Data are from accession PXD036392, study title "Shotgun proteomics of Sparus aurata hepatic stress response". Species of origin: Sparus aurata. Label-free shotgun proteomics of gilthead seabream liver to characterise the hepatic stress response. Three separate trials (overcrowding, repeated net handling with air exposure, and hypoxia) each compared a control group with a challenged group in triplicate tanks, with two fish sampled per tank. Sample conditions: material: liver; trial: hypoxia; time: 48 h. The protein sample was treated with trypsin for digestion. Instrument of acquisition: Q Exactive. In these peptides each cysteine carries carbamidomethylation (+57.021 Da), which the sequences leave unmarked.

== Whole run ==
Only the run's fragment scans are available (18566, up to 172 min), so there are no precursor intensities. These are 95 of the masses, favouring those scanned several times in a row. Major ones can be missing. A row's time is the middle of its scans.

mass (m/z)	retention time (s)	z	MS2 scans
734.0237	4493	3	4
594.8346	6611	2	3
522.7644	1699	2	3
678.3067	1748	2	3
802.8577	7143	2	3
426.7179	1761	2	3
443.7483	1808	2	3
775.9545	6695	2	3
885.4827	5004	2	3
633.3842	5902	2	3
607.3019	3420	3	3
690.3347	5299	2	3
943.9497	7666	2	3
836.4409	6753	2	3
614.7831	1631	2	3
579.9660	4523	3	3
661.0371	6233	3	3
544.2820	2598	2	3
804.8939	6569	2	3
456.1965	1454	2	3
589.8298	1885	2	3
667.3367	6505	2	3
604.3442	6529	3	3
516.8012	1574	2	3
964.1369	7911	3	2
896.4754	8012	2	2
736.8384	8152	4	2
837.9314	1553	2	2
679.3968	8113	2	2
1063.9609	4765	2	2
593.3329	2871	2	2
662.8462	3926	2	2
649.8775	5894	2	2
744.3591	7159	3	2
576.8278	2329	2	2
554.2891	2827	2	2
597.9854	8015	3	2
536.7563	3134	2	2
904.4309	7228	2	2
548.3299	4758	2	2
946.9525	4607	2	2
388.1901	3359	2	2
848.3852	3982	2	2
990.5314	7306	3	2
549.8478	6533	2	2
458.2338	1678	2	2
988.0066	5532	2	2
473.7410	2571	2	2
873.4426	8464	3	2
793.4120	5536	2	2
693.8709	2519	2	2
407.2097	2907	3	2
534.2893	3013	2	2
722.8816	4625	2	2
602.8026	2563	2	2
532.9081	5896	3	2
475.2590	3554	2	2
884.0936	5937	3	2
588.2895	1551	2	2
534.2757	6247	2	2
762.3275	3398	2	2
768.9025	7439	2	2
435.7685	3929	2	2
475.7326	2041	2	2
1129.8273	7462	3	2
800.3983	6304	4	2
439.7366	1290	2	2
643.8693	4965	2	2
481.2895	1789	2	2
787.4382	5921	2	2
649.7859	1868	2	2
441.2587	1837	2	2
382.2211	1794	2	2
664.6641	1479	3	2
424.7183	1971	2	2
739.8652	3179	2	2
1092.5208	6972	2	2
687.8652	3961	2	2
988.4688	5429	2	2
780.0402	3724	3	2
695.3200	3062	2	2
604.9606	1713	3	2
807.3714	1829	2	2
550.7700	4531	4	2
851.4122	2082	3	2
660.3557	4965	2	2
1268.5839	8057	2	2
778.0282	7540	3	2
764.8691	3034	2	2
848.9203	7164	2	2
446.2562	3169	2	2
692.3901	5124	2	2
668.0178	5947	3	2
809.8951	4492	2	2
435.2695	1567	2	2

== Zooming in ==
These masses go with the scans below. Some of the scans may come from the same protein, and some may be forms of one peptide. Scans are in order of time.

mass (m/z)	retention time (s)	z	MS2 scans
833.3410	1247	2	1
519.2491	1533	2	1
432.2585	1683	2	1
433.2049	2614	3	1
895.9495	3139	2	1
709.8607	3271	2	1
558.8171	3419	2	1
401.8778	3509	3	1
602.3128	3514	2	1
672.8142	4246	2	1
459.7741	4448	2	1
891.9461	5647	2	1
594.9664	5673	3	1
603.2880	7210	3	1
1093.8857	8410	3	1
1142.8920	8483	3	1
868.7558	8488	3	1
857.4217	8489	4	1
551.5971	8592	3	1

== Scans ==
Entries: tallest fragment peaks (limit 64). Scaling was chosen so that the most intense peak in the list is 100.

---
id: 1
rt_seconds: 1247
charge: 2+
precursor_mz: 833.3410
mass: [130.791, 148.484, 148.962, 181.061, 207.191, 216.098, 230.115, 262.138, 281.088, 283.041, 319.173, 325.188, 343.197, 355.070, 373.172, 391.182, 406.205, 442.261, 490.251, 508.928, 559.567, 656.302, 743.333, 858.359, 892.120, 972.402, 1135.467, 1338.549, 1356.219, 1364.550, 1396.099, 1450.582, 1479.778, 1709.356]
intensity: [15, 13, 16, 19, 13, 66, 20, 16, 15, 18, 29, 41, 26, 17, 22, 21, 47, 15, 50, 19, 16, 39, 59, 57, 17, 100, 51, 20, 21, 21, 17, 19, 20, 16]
Identified fragments: 319.173 is y3 +GSR; 406.205 is y4 +S; 656.302 is y6 +SY; 743.333 is y7 +S; 858.359 is y8 +D; 972.402 is y9 +N; 1135.467 is y10 +Y; 1450.582 is y13 +SNN; 216.098 is b2 +SQ
Peptide matches:
#1 SQSNNYNDSSYSGSR	very strong
Protein: Store-operated calcium entry-associated regulatory factor (A0A671UXG5)

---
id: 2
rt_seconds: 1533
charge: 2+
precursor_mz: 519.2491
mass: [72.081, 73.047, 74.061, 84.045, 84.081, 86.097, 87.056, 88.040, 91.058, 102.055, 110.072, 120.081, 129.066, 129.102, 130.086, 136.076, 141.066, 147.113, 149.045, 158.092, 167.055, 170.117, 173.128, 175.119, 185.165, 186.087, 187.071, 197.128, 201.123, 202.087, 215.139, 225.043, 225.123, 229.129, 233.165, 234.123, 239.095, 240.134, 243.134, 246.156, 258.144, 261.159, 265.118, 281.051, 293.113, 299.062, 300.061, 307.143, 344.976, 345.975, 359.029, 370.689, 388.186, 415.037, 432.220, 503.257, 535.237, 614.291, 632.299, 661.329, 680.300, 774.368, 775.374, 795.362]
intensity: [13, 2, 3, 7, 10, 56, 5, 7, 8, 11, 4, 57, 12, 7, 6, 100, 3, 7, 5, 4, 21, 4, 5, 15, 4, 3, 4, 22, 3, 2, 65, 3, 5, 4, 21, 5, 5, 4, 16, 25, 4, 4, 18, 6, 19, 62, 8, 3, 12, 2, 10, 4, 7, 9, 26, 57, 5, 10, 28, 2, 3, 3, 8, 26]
Identified fragments: 175.119 is y1 +R; 246.156 is y2 +A; 432.220 is y4 +GE; 503.257 is y5 +A; 632.299 is y6 +E; 795.362 is y7 +Y; 243.134 is b2 +EI; 535.237 is b4 +YE; 158.092 is y1-17; 229.129 is y2-17; 614.291 is y6-18; 225.123 is b2-18; 388.186 is b3-18; 102.055 is a1; 215.139 is a2; 129.066 is AG internal; 187.071 is GE internal; 265.118 is YE-28 internal; 293.113 is YE internal; 84.045 is immonium E-18; 86.097 is immonium L/I; 136.076 is immonium Y
Peptide matches:
#1 EIYEAGEAR	very strong
Protein: Annexin (ANXA4, A0A671WJ10)

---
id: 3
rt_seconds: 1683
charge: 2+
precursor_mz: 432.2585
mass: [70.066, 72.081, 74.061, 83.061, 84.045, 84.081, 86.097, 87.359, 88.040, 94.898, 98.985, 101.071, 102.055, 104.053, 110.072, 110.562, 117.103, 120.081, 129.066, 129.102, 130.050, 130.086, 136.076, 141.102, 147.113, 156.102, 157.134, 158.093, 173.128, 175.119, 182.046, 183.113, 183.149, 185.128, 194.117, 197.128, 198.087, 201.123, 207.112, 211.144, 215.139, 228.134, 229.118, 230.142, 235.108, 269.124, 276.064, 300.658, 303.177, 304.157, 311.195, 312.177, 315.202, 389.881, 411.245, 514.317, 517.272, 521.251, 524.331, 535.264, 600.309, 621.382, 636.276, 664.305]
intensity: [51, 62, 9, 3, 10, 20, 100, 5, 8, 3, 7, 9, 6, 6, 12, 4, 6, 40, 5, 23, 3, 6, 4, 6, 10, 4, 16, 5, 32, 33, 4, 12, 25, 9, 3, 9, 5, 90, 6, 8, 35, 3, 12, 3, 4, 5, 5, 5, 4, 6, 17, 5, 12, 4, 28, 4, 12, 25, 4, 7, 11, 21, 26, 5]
Identified fragments: 175.119 is y1 +R; 312.177 is y2 +H; 411.245 is y3 +V; 524.331 is y4 +I; 621.382 is y5 +P; 311.195 is y5^2; 158.093 is y1-17; 102.055 is a1; 215.139 is a2; 183.149 is IP-28 internal; 211.144 is IP internal; 70.066 is immonium P; 72.081 is immonium V; 84.045 is immonium E-18; 86.097 is immonium L/I; 110.072 is immonium H
Peptide matches:
#1 EIPIVHR	moderate
Protein: Signal peptidase complex catalytic subunit SEC11 (SEC11A, A0A671WL33), if the peptide is right

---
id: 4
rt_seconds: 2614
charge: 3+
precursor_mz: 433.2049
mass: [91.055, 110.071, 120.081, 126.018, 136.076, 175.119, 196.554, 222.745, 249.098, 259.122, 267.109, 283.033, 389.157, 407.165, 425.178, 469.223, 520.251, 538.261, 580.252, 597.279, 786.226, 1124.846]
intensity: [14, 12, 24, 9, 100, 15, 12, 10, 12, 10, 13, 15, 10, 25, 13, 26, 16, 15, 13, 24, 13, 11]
Identified fragments: 175.119 is y1 +R; 469.223 is y3 +MY; 597.279 is y4 +Q; 267.109 is b2 +EH; 425.178 is b4 +AS; 538.261 is b5 +I; 580.252 is y4-17; 249.098 is b2-18; 407.165 is b4-18; 520.251 is b5-18; 110.071 is immonium H; 136.076 is immonium Y
Peptide matches:
#1 EHASIYQMYR	very strong
Protein: Zgc:162396 (zgc:162396, A0A671VYS5)

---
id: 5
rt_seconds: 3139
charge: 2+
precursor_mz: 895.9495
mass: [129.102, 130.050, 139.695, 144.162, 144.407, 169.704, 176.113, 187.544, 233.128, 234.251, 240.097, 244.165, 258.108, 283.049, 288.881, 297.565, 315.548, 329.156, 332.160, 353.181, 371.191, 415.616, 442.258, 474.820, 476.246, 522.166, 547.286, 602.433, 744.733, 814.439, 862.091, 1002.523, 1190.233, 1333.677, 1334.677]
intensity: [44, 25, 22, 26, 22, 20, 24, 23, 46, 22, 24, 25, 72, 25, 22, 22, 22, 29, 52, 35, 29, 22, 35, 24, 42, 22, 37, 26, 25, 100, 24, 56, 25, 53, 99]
Identified fragments: 476.246 is y4; 547.286 is y5 +A; 814.439 is y8 +PVA; 1002.523 is y10 +ST; 1333.677 is y13 +PYA; 258.108 is b2 +QE; 371.191 is b3 +L; 129.102 is y1-18; 240.097 is b2-18; 353.181 is b3-18; 332.160 is PYA internal
Peptide matches:
#1 QELSPYASTPVAASQNK	strong
Protein: Zgc:162396 (zgc:162396, A0A671VYS5)

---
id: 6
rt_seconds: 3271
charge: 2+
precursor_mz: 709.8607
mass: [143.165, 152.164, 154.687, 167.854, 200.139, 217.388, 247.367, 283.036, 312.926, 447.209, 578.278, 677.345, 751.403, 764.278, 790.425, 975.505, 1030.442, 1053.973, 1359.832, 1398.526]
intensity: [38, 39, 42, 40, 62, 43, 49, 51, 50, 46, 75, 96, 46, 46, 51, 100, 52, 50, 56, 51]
Identified fragments: 578.278 is y5; 677.345 is y6 +V; 790.425 is y7 +I; 975.505 is y9 +GQ
Peptide matches:
#1 TDNLGQIVSTQDK	strong
Protein: dipeptidyl-peptidase IV (DPP9, A0A671VDL2)

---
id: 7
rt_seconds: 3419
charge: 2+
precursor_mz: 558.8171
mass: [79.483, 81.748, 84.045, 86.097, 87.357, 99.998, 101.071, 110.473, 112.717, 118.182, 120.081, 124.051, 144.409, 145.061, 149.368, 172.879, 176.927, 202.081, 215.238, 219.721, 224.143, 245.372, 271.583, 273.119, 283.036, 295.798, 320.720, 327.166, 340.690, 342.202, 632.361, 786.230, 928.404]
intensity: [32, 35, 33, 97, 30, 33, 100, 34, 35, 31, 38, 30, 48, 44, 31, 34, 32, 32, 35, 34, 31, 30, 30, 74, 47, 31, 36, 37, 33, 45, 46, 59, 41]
Identified fragments: 632.361 is y6; 145.061 is b2 +SG; 273.119 is b3 +Q; 84.045 is immonium E-18; 86.097 is immonium L/I; 101.071 is immonium Q
Peptide matches:
#1 SGQVLEVIGSK	strong
Protein: Vacuolar proton pump subunit B (atp6v1ba, A0A671UXZ1)

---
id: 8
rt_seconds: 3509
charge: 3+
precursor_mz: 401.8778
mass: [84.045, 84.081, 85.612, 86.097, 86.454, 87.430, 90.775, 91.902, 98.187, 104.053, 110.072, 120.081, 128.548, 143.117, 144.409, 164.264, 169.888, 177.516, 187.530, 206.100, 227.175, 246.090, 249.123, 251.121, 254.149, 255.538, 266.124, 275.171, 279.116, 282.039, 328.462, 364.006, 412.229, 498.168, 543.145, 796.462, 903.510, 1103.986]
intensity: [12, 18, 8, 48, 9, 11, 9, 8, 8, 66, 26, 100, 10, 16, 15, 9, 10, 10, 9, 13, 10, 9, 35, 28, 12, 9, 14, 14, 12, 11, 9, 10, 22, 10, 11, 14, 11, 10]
Identified fragments: 275.171 is y2 +QK; 412.229 is y3 +H; 796.462 is y7; 279.116 is b2 +MF; 251.121 is a2; 266.124 is HQ internal; 84.045 is immonium E-18; 84.081 is immonium K-17; 86.097 is immonium L/I; 104.053 is immonium M; 110.072 is immonium H; 120.081 is immonium F
Peptide matches:
#1 MFEGLTLHQK	strong
Protein: Glutathione S-transferase rho (LOC115579343, A0A671U158)

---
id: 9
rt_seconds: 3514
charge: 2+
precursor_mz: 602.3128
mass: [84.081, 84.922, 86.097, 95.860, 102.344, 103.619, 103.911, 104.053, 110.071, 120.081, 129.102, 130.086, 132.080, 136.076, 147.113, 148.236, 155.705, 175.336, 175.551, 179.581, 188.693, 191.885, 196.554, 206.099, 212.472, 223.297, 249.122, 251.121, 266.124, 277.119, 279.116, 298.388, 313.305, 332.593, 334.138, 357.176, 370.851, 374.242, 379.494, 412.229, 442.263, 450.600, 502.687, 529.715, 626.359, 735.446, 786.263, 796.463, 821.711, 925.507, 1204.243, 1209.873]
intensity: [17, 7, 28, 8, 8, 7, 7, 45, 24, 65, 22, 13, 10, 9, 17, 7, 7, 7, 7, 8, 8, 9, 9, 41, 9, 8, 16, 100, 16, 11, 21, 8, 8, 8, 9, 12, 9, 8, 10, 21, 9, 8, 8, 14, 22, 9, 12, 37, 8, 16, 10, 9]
The same neutral mass as scan 8, in a different charge state and at about the same time. Shared peaks include that scan's b2, y3 and y7.
Identified fragments: 147.113 is y1 +K; 412.229 is y3 +HQ; 626.359 is y5 +TL; 796.463 is y7 +GL; 925.507 is y8 +E; 279.116 is b2 +MF; 129.102 is y1-18; 130.086 is y1-17; 251.121 is a2; 249.122 is FE-28 internal; 266.124 is HQ internal; 277.119 is FE internal; 334.138 is FEG internal; 84.081 is immonium K-17; 86.097 is immonium L/I; 104.053 is immonium M; 110.071 is immonium H; 120.081 is immonium F
Peptide matches:
#1 MFEGLTLHQK	very strong
Protein: Glutathione S-transferase rho (LOC115579343, A0A671U158)

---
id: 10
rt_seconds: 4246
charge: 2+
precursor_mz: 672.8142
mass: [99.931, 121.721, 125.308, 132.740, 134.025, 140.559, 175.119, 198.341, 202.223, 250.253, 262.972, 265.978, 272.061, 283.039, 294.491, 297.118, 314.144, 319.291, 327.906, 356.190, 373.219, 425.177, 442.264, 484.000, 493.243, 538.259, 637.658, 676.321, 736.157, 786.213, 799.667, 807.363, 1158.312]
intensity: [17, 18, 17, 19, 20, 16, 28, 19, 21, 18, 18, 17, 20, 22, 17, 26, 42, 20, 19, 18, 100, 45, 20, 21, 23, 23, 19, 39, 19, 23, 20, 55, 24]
Identified fragments: 175.119 is y1 +R; 373.219 is y3 +PT; 676.321 is y6 +STD; 807.363 is y7 +M; 297.118 is b3 +(pyro)-QAN; 425.177 is b4 +Q; 538.259 is b5 +L; 356.190 is y3-17; 314.144 is ANQ internal
Peptide matches:
#1 (pyro)-QANQLMSTDPTR	very strong
Protein: Urocanate hydratase (UROC1, A0A671VXR9)

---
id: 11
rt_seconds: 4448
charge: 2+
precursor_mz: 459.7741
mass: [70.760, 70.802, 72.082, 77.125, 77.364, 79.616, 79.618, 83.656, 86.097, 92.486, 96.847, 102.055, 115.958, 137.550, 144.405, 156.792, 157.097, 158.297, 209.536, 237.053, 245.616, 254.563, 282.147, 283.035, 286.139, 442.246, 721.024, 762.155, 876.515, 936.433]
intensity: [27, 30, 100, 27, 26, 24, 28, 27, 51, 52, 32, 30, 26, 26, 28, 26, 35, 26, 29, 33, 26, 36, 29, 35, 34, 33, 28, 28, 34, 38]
Identified fragments: 157.097 is b2 +VG; 286.139 is b3 +E; 72.082 is immonium V; 86.097 is immonium L/I; 102.055 is immonium E
Peptide matches:
#1 VGEIVVFR	weak
Protein: Signal peptidase complex catalytic subunit SEC11 (SEC11A, A0A671WL33), if the peptide is right

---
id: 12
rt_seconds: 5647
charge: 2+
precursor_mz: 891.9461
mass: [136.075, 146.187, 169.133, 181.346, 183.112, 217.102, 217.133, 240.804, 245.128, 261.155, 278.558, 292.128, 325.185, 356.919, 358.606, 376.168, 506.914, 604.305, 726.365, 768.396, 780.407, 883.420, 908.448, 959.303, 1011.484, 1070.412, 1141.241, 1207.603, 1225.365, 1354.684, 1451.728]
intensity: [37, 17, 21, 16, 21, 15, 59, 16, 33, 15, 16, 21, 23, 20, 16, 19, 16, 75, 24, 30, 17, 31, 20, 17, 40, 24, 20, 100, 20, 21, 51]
Identified fragments: 768.396 is y6; 883.420 is y7 +D; 1011.484 is y8 +Q; 1207.603 is y10 +PV; 604.305 is y10^2; 1354.684 is y11 +F; 1451.728 is y12 +P; 726.365 is y12^2; 183.112 is b2-18; 217.133 is PF-28 internal; 245.128 is PF internal; 325.185 is PVQ internal; 376.168 is MPF internal
Peptide matches:
#1 VTMPFPVQDEHVLDR	strong
Protein: Urocanate hydratase (UROC1, A0A671VXR9)

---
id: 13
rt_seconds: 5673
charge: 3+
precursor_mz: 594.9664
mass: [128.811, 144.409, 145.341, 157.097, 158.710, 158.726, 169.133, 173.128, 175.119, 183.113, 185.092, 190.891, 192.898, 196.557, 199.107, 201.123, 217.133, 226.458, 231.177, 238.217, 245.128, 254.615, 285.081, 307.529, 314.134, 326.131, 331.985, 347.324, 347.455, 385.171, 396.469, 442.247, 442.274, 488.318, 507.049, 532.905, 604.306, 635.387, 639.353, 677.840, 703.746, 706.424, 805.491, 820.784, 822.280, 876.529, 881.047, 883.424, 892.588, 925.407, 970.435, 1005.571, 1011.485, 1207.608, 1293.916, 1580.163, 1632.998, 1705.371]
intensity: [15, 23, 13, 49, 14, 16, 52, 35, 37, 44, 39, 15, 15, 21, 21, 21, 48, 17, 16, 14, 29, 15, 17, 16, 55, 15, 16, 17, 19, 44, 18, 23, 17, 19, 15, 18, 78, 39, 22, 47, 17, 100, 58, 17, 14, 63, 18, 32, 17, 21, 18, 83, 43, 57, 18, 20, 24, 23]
The same neutral mass as scan 12, at another charge and at about the same time. Recurring here: that scan's y7, y8, y10 and y10^2.
Identified fragments: 175.119 is y1 +R; 639.353 is y5; 883.424 is y7 +DE; 1011.485 is y8 +Q; 1207.608 is y10 +PV; 604.306 is y10^2; 677.840 is y11^2 +F; 201.123 is b2 +VT; 183.113 is b2-18; 173.128 is a2
Peptide matches:
#1 VTMPFPVQDEHVLDR	very strong
Protein: Urocanate hydratase (UROC1, A0A671VXR9)
Probably co-isolated: SPEAVAFTVLR (2+, m/z 595.33): 185.092 is b2; 314.134 is b3; 385.171 is b4; 488.318 is y4; 635.387 is y5; 706.424 is y6; 805.491 is y7; 876.529 is y8; 1005.571 is y9

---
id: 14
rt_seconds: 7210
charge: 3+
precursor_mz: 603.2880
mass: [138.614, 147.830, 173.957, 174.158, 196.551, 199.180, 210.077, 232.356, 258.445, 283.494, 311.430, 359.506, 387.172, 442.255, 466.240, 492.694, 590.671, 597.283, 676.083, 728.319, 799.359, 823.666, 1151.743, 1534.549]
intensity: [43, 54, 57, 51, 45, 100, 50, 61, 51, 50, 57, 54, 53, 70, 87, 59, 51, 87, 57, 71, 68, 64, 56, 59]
Identified fragments: 466.240 is y3 +YQR; 597.283 is y4 +M; 728.319 is y5 +M; 799.359 is y6 +A; 199.180 is a2
Peptide matches:
#1 LIPDCPAELAMMYQR	strong
Protein: Glutathione S-transferase rho (LOC115579343, A0A671U158)

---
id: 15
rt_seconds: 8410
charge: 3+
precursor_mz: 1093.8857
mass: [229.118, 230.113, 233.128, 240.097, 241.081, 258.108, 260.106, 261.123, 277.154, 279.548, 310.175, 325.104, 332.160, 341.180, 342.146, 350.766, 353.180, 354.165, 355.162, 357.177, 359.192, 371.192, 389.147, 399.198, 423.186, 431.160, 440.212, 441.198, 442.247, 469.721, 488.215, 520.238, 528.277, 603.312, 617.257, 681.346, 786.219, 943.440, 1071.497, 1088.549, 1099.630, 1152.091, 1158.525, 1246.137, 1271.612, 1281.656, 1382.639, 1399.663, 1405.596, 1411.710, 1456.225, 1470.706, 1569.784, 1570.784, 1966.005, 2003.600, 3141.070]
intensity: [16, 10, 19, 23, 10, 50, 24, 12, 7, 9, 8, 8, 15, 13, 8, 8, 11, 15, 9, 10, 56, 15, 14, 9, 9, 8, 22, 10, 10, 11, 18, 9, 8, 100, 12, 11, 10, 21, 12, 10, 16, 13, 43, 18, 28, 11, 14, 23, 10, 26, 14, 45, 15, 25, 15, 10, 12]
Identified fragments: 359.192 is y3 +PDK; 603.312 is y5 +PF; 1152.091 is y21^2; 1246.137 is y23^2 +ST; 1281.656 is y24^2 +A; 1411.710 is y26^2 +PY; 258.108 is b2 +QE; 371.192 is b3 +L; 341.180 is y3-18; 240.097 is b2-18; 241.081 is b2-17; 353.180 is b3-18; 354.165 is b3-17; 440.212 is b4-18; 441.198 is b4-17; 230.113 is a2; 233.128 is PY-28 internal; 261.123 is PY internal; 277.154 is LY internal; 332.160 is PYA internal; 357.177 is ASTP internal; 423.186 is YAST internal; 520.238 is PYAST internal
Peptide matches:
#1 QELSPYASTPVAASQNKLEDLYSAIPFPDK	strong
Protein: Zgc:162396 (zgc:162396, A0A671VYS5)
Probably co-isolated: EVMQEVAQLSQFDEELYK (2+, m/z 1093.52): 229.118 is b2; 310.175 is y2; 488.215 is b4; 617.257 is b5; 681.346 is y5; 943.440 is y7; 1071.497 is y8; 1158.525 is y9; 1271.612 is y10; 1399.663 is y11; 1470.706 is y12; 1569.784 is y13

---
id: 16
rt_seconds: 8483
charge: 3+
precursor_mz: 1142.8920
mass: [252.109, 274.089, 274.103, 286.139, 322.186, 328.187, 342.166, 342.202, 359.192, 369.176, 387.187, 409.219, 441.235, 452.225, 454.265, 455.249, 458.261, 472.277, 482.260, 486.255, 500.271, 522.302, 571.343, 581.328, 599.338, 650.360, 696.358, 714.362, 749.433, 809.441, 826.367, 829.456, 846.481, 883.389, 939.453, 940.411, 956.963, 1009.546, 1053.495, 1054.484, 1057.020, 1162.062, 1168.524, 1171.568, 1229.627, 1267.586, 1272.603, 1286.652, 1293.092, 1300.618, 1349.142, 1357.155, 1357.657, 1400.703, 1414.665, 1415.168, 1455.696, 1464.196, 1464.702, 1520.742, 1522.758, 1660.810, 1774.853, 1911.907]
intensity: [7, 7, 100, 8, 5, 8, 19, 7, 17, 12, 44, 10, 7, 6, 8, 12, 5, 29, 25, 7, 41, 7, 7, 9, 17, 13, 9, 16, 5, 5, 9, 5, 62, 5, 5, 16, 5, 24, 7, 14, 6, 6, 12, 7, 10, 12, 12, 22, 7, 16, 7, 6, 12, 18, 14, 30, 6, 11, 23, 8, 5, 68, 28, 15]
Identified fragments: 322.186 is y2 +FR; 409.219 is y3 +S; 522.302 is y4 +L; 650.360 is y5 +Q; 749.433 is y6 +V; 846.481 is y7 +P; 1009.546 is y8 +Y; 1229.627 is y10 +GY; 1286.652 is y11 +G; 1400.703 is y12 +N; 1660.810 is y14 +PY; 1774.853 is y15 +N; 1911.907 is y16 +H; 1300.618 is y23^2; 1357.155 is y24^2 +L; 1414.665 is y25^2 +D; 1464.196 is y26^2 +V; 1520.742 is y27^2 +L; 274.103 is b3 +TGD; 387.187 is b4 +L; 500.271 is b5 +L; 599.338 is b6 +V; 714.362 is b7 +D; 829.456 is y7-17; 1162.062 is y20-18^2; 1455.696 is y26-17^2; 369.176 is b4-18; 482.260 is b5-18; 581.328 is b6-18; 696.358 is b7-18; 809.441 is b8-18; 359.192 is a4; 472.277 is a5; 571.343 is a6; 252.109 is HN internal; 286.139 is GDL internal; 328.187 is LVD internal; 342.202 is DLL internal; 452.225 is SLHN internal; 1357.657 is y24^2+i; 1415.168 is y25^2+i; 1464.702 is y26^2+i
Peptide matches:
#1 TGDLLVDLGSDQTSLHNPYNGGYYPVQLSFR	very strong
Protein: Urocanate hydratase (UROC1, A0A671VXR9)

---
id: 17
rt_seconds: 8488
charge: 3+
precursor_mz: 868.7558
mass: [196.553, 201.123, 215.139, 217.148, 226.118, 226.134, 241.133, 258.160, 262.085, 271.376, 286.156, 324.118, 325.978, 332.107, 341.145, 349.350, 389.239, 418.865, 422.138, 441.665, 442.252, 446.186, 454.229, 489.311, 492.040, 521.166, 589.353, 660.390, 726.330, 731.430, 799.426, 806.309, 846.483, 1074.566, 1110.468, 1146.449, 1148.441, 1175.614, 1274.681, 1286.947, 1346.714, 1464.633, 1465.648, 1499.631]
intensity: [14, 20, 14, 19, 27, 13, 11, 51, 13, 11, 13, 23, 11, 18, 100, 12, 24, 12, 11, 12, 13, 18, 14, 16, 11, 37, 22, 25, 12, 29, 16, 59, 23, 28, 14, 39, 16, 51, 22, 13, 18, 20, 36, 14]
Identified fragments: 389.239 is y3 +LEK; 589.353 is y5 +TV; 660.390 is y6 +A; 731.430 is y7 +A; 1074.566 is y10 +DDI; 1175.614 is y11 +T; 1274.681 is y12 +V; 286.156 is b2 +WV; 446.186 is b3 +C; 806.309 is b7; 1146.449 is b10 +PQD; 258.160 is a2; 332.107 is TDD internal; 341.145 is DPQ internal; 454.229 is PQDL internal
Peptide matches:
#1 WVCTSGDPQDLAVTDDIAATVLEK	strong
Protein: Urocanate hydratase (UROC1, A0A671VXR9)

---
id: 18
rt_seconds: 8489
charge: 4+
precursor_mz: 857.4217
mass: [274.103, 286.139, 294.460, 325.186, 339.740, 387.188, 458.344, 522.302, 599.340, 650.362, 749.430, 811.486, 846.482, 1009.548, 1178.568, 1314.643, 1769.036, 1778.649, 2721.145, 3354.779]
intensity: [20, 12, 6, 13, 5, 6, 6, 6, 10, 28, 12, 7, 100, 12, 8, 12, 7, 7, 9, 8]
The same neutral mass as scan 16, in a different charge state and at about the same time. The peaks in common include scan 16's b3, b4, b6, y4, y5, y6, y7 and y8.
Identified fragments: 522.302 is y4; 650.362 is y5 +Q; 749.430 is y6 +V; 846.482 is y7 +P; 1009.548 is y8 +Y; 274.103 is b3 +TGD; 387.188 is b4 +L; 599.340 is b6 +LV; 286.139 is GDL internal; 325.186 is PVQ internal
Peptide matches:
#1 TGDLLVDLGSDQTSLHNPYNGGYYPVQLSFR	strong
Protein: Urocanate hydratase (UROC1, A0A671VXR9)

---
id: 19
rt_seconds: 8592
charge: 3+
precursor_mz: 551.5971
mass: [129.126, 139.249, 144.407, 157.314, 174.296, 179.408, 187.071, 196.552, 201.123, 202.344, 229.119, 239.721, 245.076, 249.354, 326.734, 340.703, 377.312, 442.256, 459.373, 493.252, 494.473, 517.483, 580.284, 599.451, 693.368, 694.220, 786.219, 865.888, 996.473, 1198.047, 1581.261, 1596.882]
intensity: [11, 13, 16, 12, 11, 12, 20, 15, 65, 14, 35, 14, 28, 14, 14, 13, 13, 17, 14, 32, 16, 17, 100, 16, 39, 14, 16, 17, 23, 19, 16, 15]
Identified fragments: 493.252 is y4; 580.284 is y5 +S; 693.368 is y6 +L; 996.473 is y9 +SSE; 229.119 is b2 +DL; 201.123 is a2; 187.071 is AD internal; 245.076 is DE internal
Peptide matches:
#1 DLADELSSELSGNFR	strong
Protein: Annexin (ANXA4, A0A671WJ10)

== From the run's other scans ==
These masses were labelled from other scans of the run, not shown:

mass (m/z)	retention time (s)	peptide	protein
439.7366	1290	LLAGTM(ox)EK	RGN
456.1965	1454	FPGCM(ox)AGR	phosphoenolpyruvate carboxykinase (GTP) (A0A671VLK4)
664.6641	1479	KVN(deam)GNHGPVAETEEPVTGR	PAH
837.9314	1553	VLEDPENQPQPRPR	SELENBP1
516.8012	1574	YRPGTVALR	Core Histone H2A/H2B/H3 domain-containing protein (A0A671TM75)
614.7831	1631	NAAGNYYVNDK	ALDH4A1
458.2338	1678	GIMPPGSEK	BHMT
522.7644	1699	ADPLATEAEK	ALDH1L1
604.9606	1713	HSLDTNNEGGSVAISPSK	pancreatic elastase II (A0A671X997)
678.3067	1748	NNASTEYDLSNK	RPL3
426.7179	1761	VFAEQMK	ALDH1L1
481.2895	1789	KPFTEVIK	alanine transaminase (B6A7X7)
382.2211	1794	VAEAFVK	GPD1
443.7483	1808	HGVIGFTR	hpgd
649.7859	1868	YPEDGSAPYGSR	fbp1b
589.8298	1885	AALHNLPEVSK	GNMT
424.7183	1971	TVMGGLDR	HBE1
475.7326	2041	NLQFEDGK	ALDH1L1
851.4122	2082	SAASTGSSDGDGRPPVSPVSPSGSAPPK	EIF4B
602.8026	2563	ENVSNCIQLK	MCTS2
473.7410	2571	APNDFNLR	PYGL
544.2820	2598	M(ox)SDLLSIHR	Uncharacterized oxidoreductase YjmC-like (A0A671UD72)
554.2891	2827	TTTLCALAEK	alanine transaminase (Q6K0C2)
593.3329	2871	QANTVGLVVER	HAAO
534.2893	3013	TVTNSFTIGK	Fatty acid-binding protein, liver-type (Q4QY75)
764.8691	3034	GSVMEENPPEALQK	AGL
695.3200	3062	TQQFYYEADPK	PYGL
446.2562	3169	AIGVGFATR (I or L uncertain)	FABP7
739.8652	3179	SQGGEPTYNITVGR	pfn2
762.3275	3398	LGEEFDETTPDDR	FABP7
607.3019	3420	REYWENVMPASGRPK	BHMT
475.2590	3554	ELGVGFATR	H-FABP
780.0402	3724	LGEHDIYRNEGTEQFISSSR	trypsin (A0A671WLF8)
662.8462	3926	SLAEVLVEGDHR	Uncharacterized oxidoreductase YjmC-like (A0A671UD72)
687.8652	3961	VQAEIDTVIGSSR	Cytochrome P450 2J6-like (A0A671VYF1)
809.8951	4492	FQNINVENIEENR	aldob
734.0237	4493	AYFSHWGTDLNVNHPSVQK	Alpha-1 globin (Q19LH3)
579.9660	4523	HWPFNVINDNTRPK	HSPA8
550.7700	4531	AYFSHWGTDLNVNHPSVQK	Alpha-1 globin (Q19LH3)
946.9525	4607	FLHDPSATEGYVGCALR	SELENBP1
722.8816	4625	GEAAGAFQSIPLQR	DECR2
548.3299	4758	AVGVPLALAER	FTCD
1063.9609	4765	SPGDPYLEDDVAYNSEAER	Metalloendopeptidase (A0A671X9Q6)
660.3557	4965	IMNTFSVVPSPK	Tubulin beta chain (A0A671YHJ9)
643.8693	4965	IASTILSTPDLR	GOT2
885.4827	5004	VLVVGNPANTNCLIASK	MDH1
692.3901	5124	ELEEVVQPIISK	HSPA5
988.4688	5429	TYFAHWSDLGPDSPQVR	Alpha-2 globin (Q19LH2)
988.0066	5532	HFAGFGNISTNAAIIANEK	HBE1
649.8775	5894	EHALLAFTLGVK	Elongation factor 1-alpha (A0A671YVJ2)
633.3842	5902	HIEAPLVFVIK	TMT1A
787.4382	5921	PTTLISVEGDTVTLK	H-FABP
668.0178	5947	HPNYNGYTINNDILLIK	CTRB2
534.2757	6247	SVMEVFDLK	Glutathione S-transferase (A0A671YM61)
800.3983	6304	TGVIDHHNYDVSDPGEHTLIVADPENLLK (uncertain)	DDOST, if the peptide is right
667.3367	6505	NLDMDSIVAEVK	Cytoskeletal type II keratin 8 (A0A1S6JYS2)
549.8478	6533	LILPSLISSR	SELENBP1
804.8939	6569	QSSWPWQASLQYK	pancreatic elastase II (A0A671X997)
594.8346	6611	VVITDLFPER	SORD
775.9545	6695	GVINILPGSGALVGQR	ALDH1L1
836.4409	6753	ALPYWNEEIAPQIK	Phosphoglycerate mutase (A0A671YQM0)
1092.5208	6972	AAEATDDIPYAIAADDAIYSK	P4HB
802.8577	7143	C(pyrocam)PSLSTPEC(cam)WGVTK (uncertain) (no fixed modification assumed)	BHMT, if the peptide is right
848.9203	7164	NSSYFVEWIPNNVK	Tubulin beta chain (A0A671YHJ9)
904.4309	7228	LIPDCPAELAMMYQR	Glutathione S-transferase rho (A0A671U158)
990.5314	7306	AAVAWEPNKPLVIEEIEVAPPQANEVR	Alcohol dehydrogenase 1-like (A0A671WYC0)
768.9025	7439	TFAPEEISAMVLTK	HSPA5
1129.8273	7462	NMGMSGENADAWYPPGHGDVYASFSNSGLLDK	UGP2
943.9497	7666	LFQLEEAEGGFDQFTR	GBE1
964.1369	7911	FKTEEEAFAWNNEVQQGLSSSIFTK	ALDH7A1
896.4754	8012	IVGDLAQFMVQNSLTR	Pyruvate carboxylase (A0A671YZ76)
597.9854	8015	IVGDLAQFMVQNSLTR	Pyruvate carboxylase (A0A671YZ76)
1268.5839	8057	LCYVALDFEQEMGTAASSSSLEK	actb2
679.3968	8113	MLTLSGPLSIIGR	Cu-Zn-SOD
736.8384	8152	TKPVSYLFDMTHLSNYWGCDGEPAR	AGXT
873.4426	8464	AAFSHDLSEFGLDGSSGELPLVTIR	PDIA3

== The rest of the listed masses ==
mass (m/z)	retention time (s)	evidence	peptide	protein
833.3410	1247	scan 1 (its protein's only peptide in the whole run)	SQSNNYNDSSYSGSR	Store-operated calcium entry-associated regulatory factor (A0A671UXG5) (rests on one peptide)
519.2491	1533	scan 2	EIYEAGEAR	ANXA4
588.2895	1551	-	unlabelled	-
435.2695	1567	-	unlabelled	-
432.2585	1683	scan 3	EIPIVHR (uncertain)	SEC11A, if the peptide is right
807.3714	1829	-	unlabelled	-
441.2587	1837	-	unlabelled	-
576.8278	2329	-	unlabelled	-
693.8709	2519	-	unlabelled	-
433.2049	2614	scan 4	EHASIYQMYR	Zgc:162396 (A0A671VYS5)
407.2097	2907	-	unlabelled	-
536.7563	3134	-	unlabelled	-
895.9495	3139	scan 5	QELSPYASTPVAASQNK	Zgc:162396 (A0A671VYS5)
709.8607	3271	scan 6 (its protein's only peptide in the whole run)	TDNLGQIVSTQDK	DPP9 (rests on one peptide)
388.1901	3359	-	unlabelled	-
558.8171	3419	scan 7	SGQVLEVIGSK	atp6v1ba
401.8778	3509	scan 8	MFEGLTLHQK	Glutathione S-transferase rho (A0A671U158)
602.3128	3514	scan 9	MFEGLTLHQK	Glutathione S-transferase rho (A0A671U158)
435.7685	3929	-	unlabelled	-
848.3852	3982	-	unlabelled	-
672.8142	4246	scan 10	(pyro)-QANQLMSTDPTR	UROC1
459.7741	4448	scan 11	VGEIVVFR (uncertain)	SEC11A, if the peptide is right
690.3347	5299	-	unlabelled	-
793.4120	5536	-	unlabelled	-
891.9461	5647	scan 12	VTMPFPVQDEHVLDR	UROC1
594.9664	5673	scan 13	VTMPFPVQDEHVLDR	UROC1
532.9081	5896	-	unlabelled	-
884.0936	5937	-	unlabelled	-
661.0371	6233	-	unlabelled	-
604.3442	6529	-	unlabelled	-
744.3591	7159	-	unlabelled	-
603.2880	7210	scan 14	LIPDCPAELAMMYQR	Glutathione S-transferase rho (A0A671U158)
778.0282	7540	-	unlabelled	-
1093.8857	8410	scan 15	QELSPYASTPVAASQNKLEDLYSAIPFPDK	Zgc:162396 (A0A671VYS5)
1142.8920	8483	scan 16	TGDLLVDLGSDQTSLHNPYNGGYYPVQLSFR	UROC1
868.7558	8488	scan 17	WVCTSGDPQDLAVTDDIAATVLEK	UROC1
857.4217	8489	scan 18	TGDLLVDLGSDQTSLHNPYNGGYYPVQLSFR	UROC1
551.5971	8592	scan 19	DLADELSSELSGNFR	ANXA4

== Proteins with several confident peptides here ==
- Scans 2 and 19: 2 peptides of Annexin (ANXA4, A0A671WJ10). These scans cover residues 67-81 and 181-189 of its 322 residues.
- Scans 4, 5 and 15: 3 peptides of Zgc:162396 (zgc:162396, A0A671VYS5). These scans cover residues 10-19 and 166-195 of its 272 residues.
- Scans 8, 9 and 14: 2 peptides of Glutathione S-transferase rho (LOC115579343, A0A671U158). These scans cover residues 159-183 of its 296 residues.
- Scans 10, 12, 13, 16, 17 and 18: 4 peptides of Urocanate hydratase (UROC1, A0A671VXR9). These scans cover residues 348-390, 467-490 and 673-687 of its 691 residues.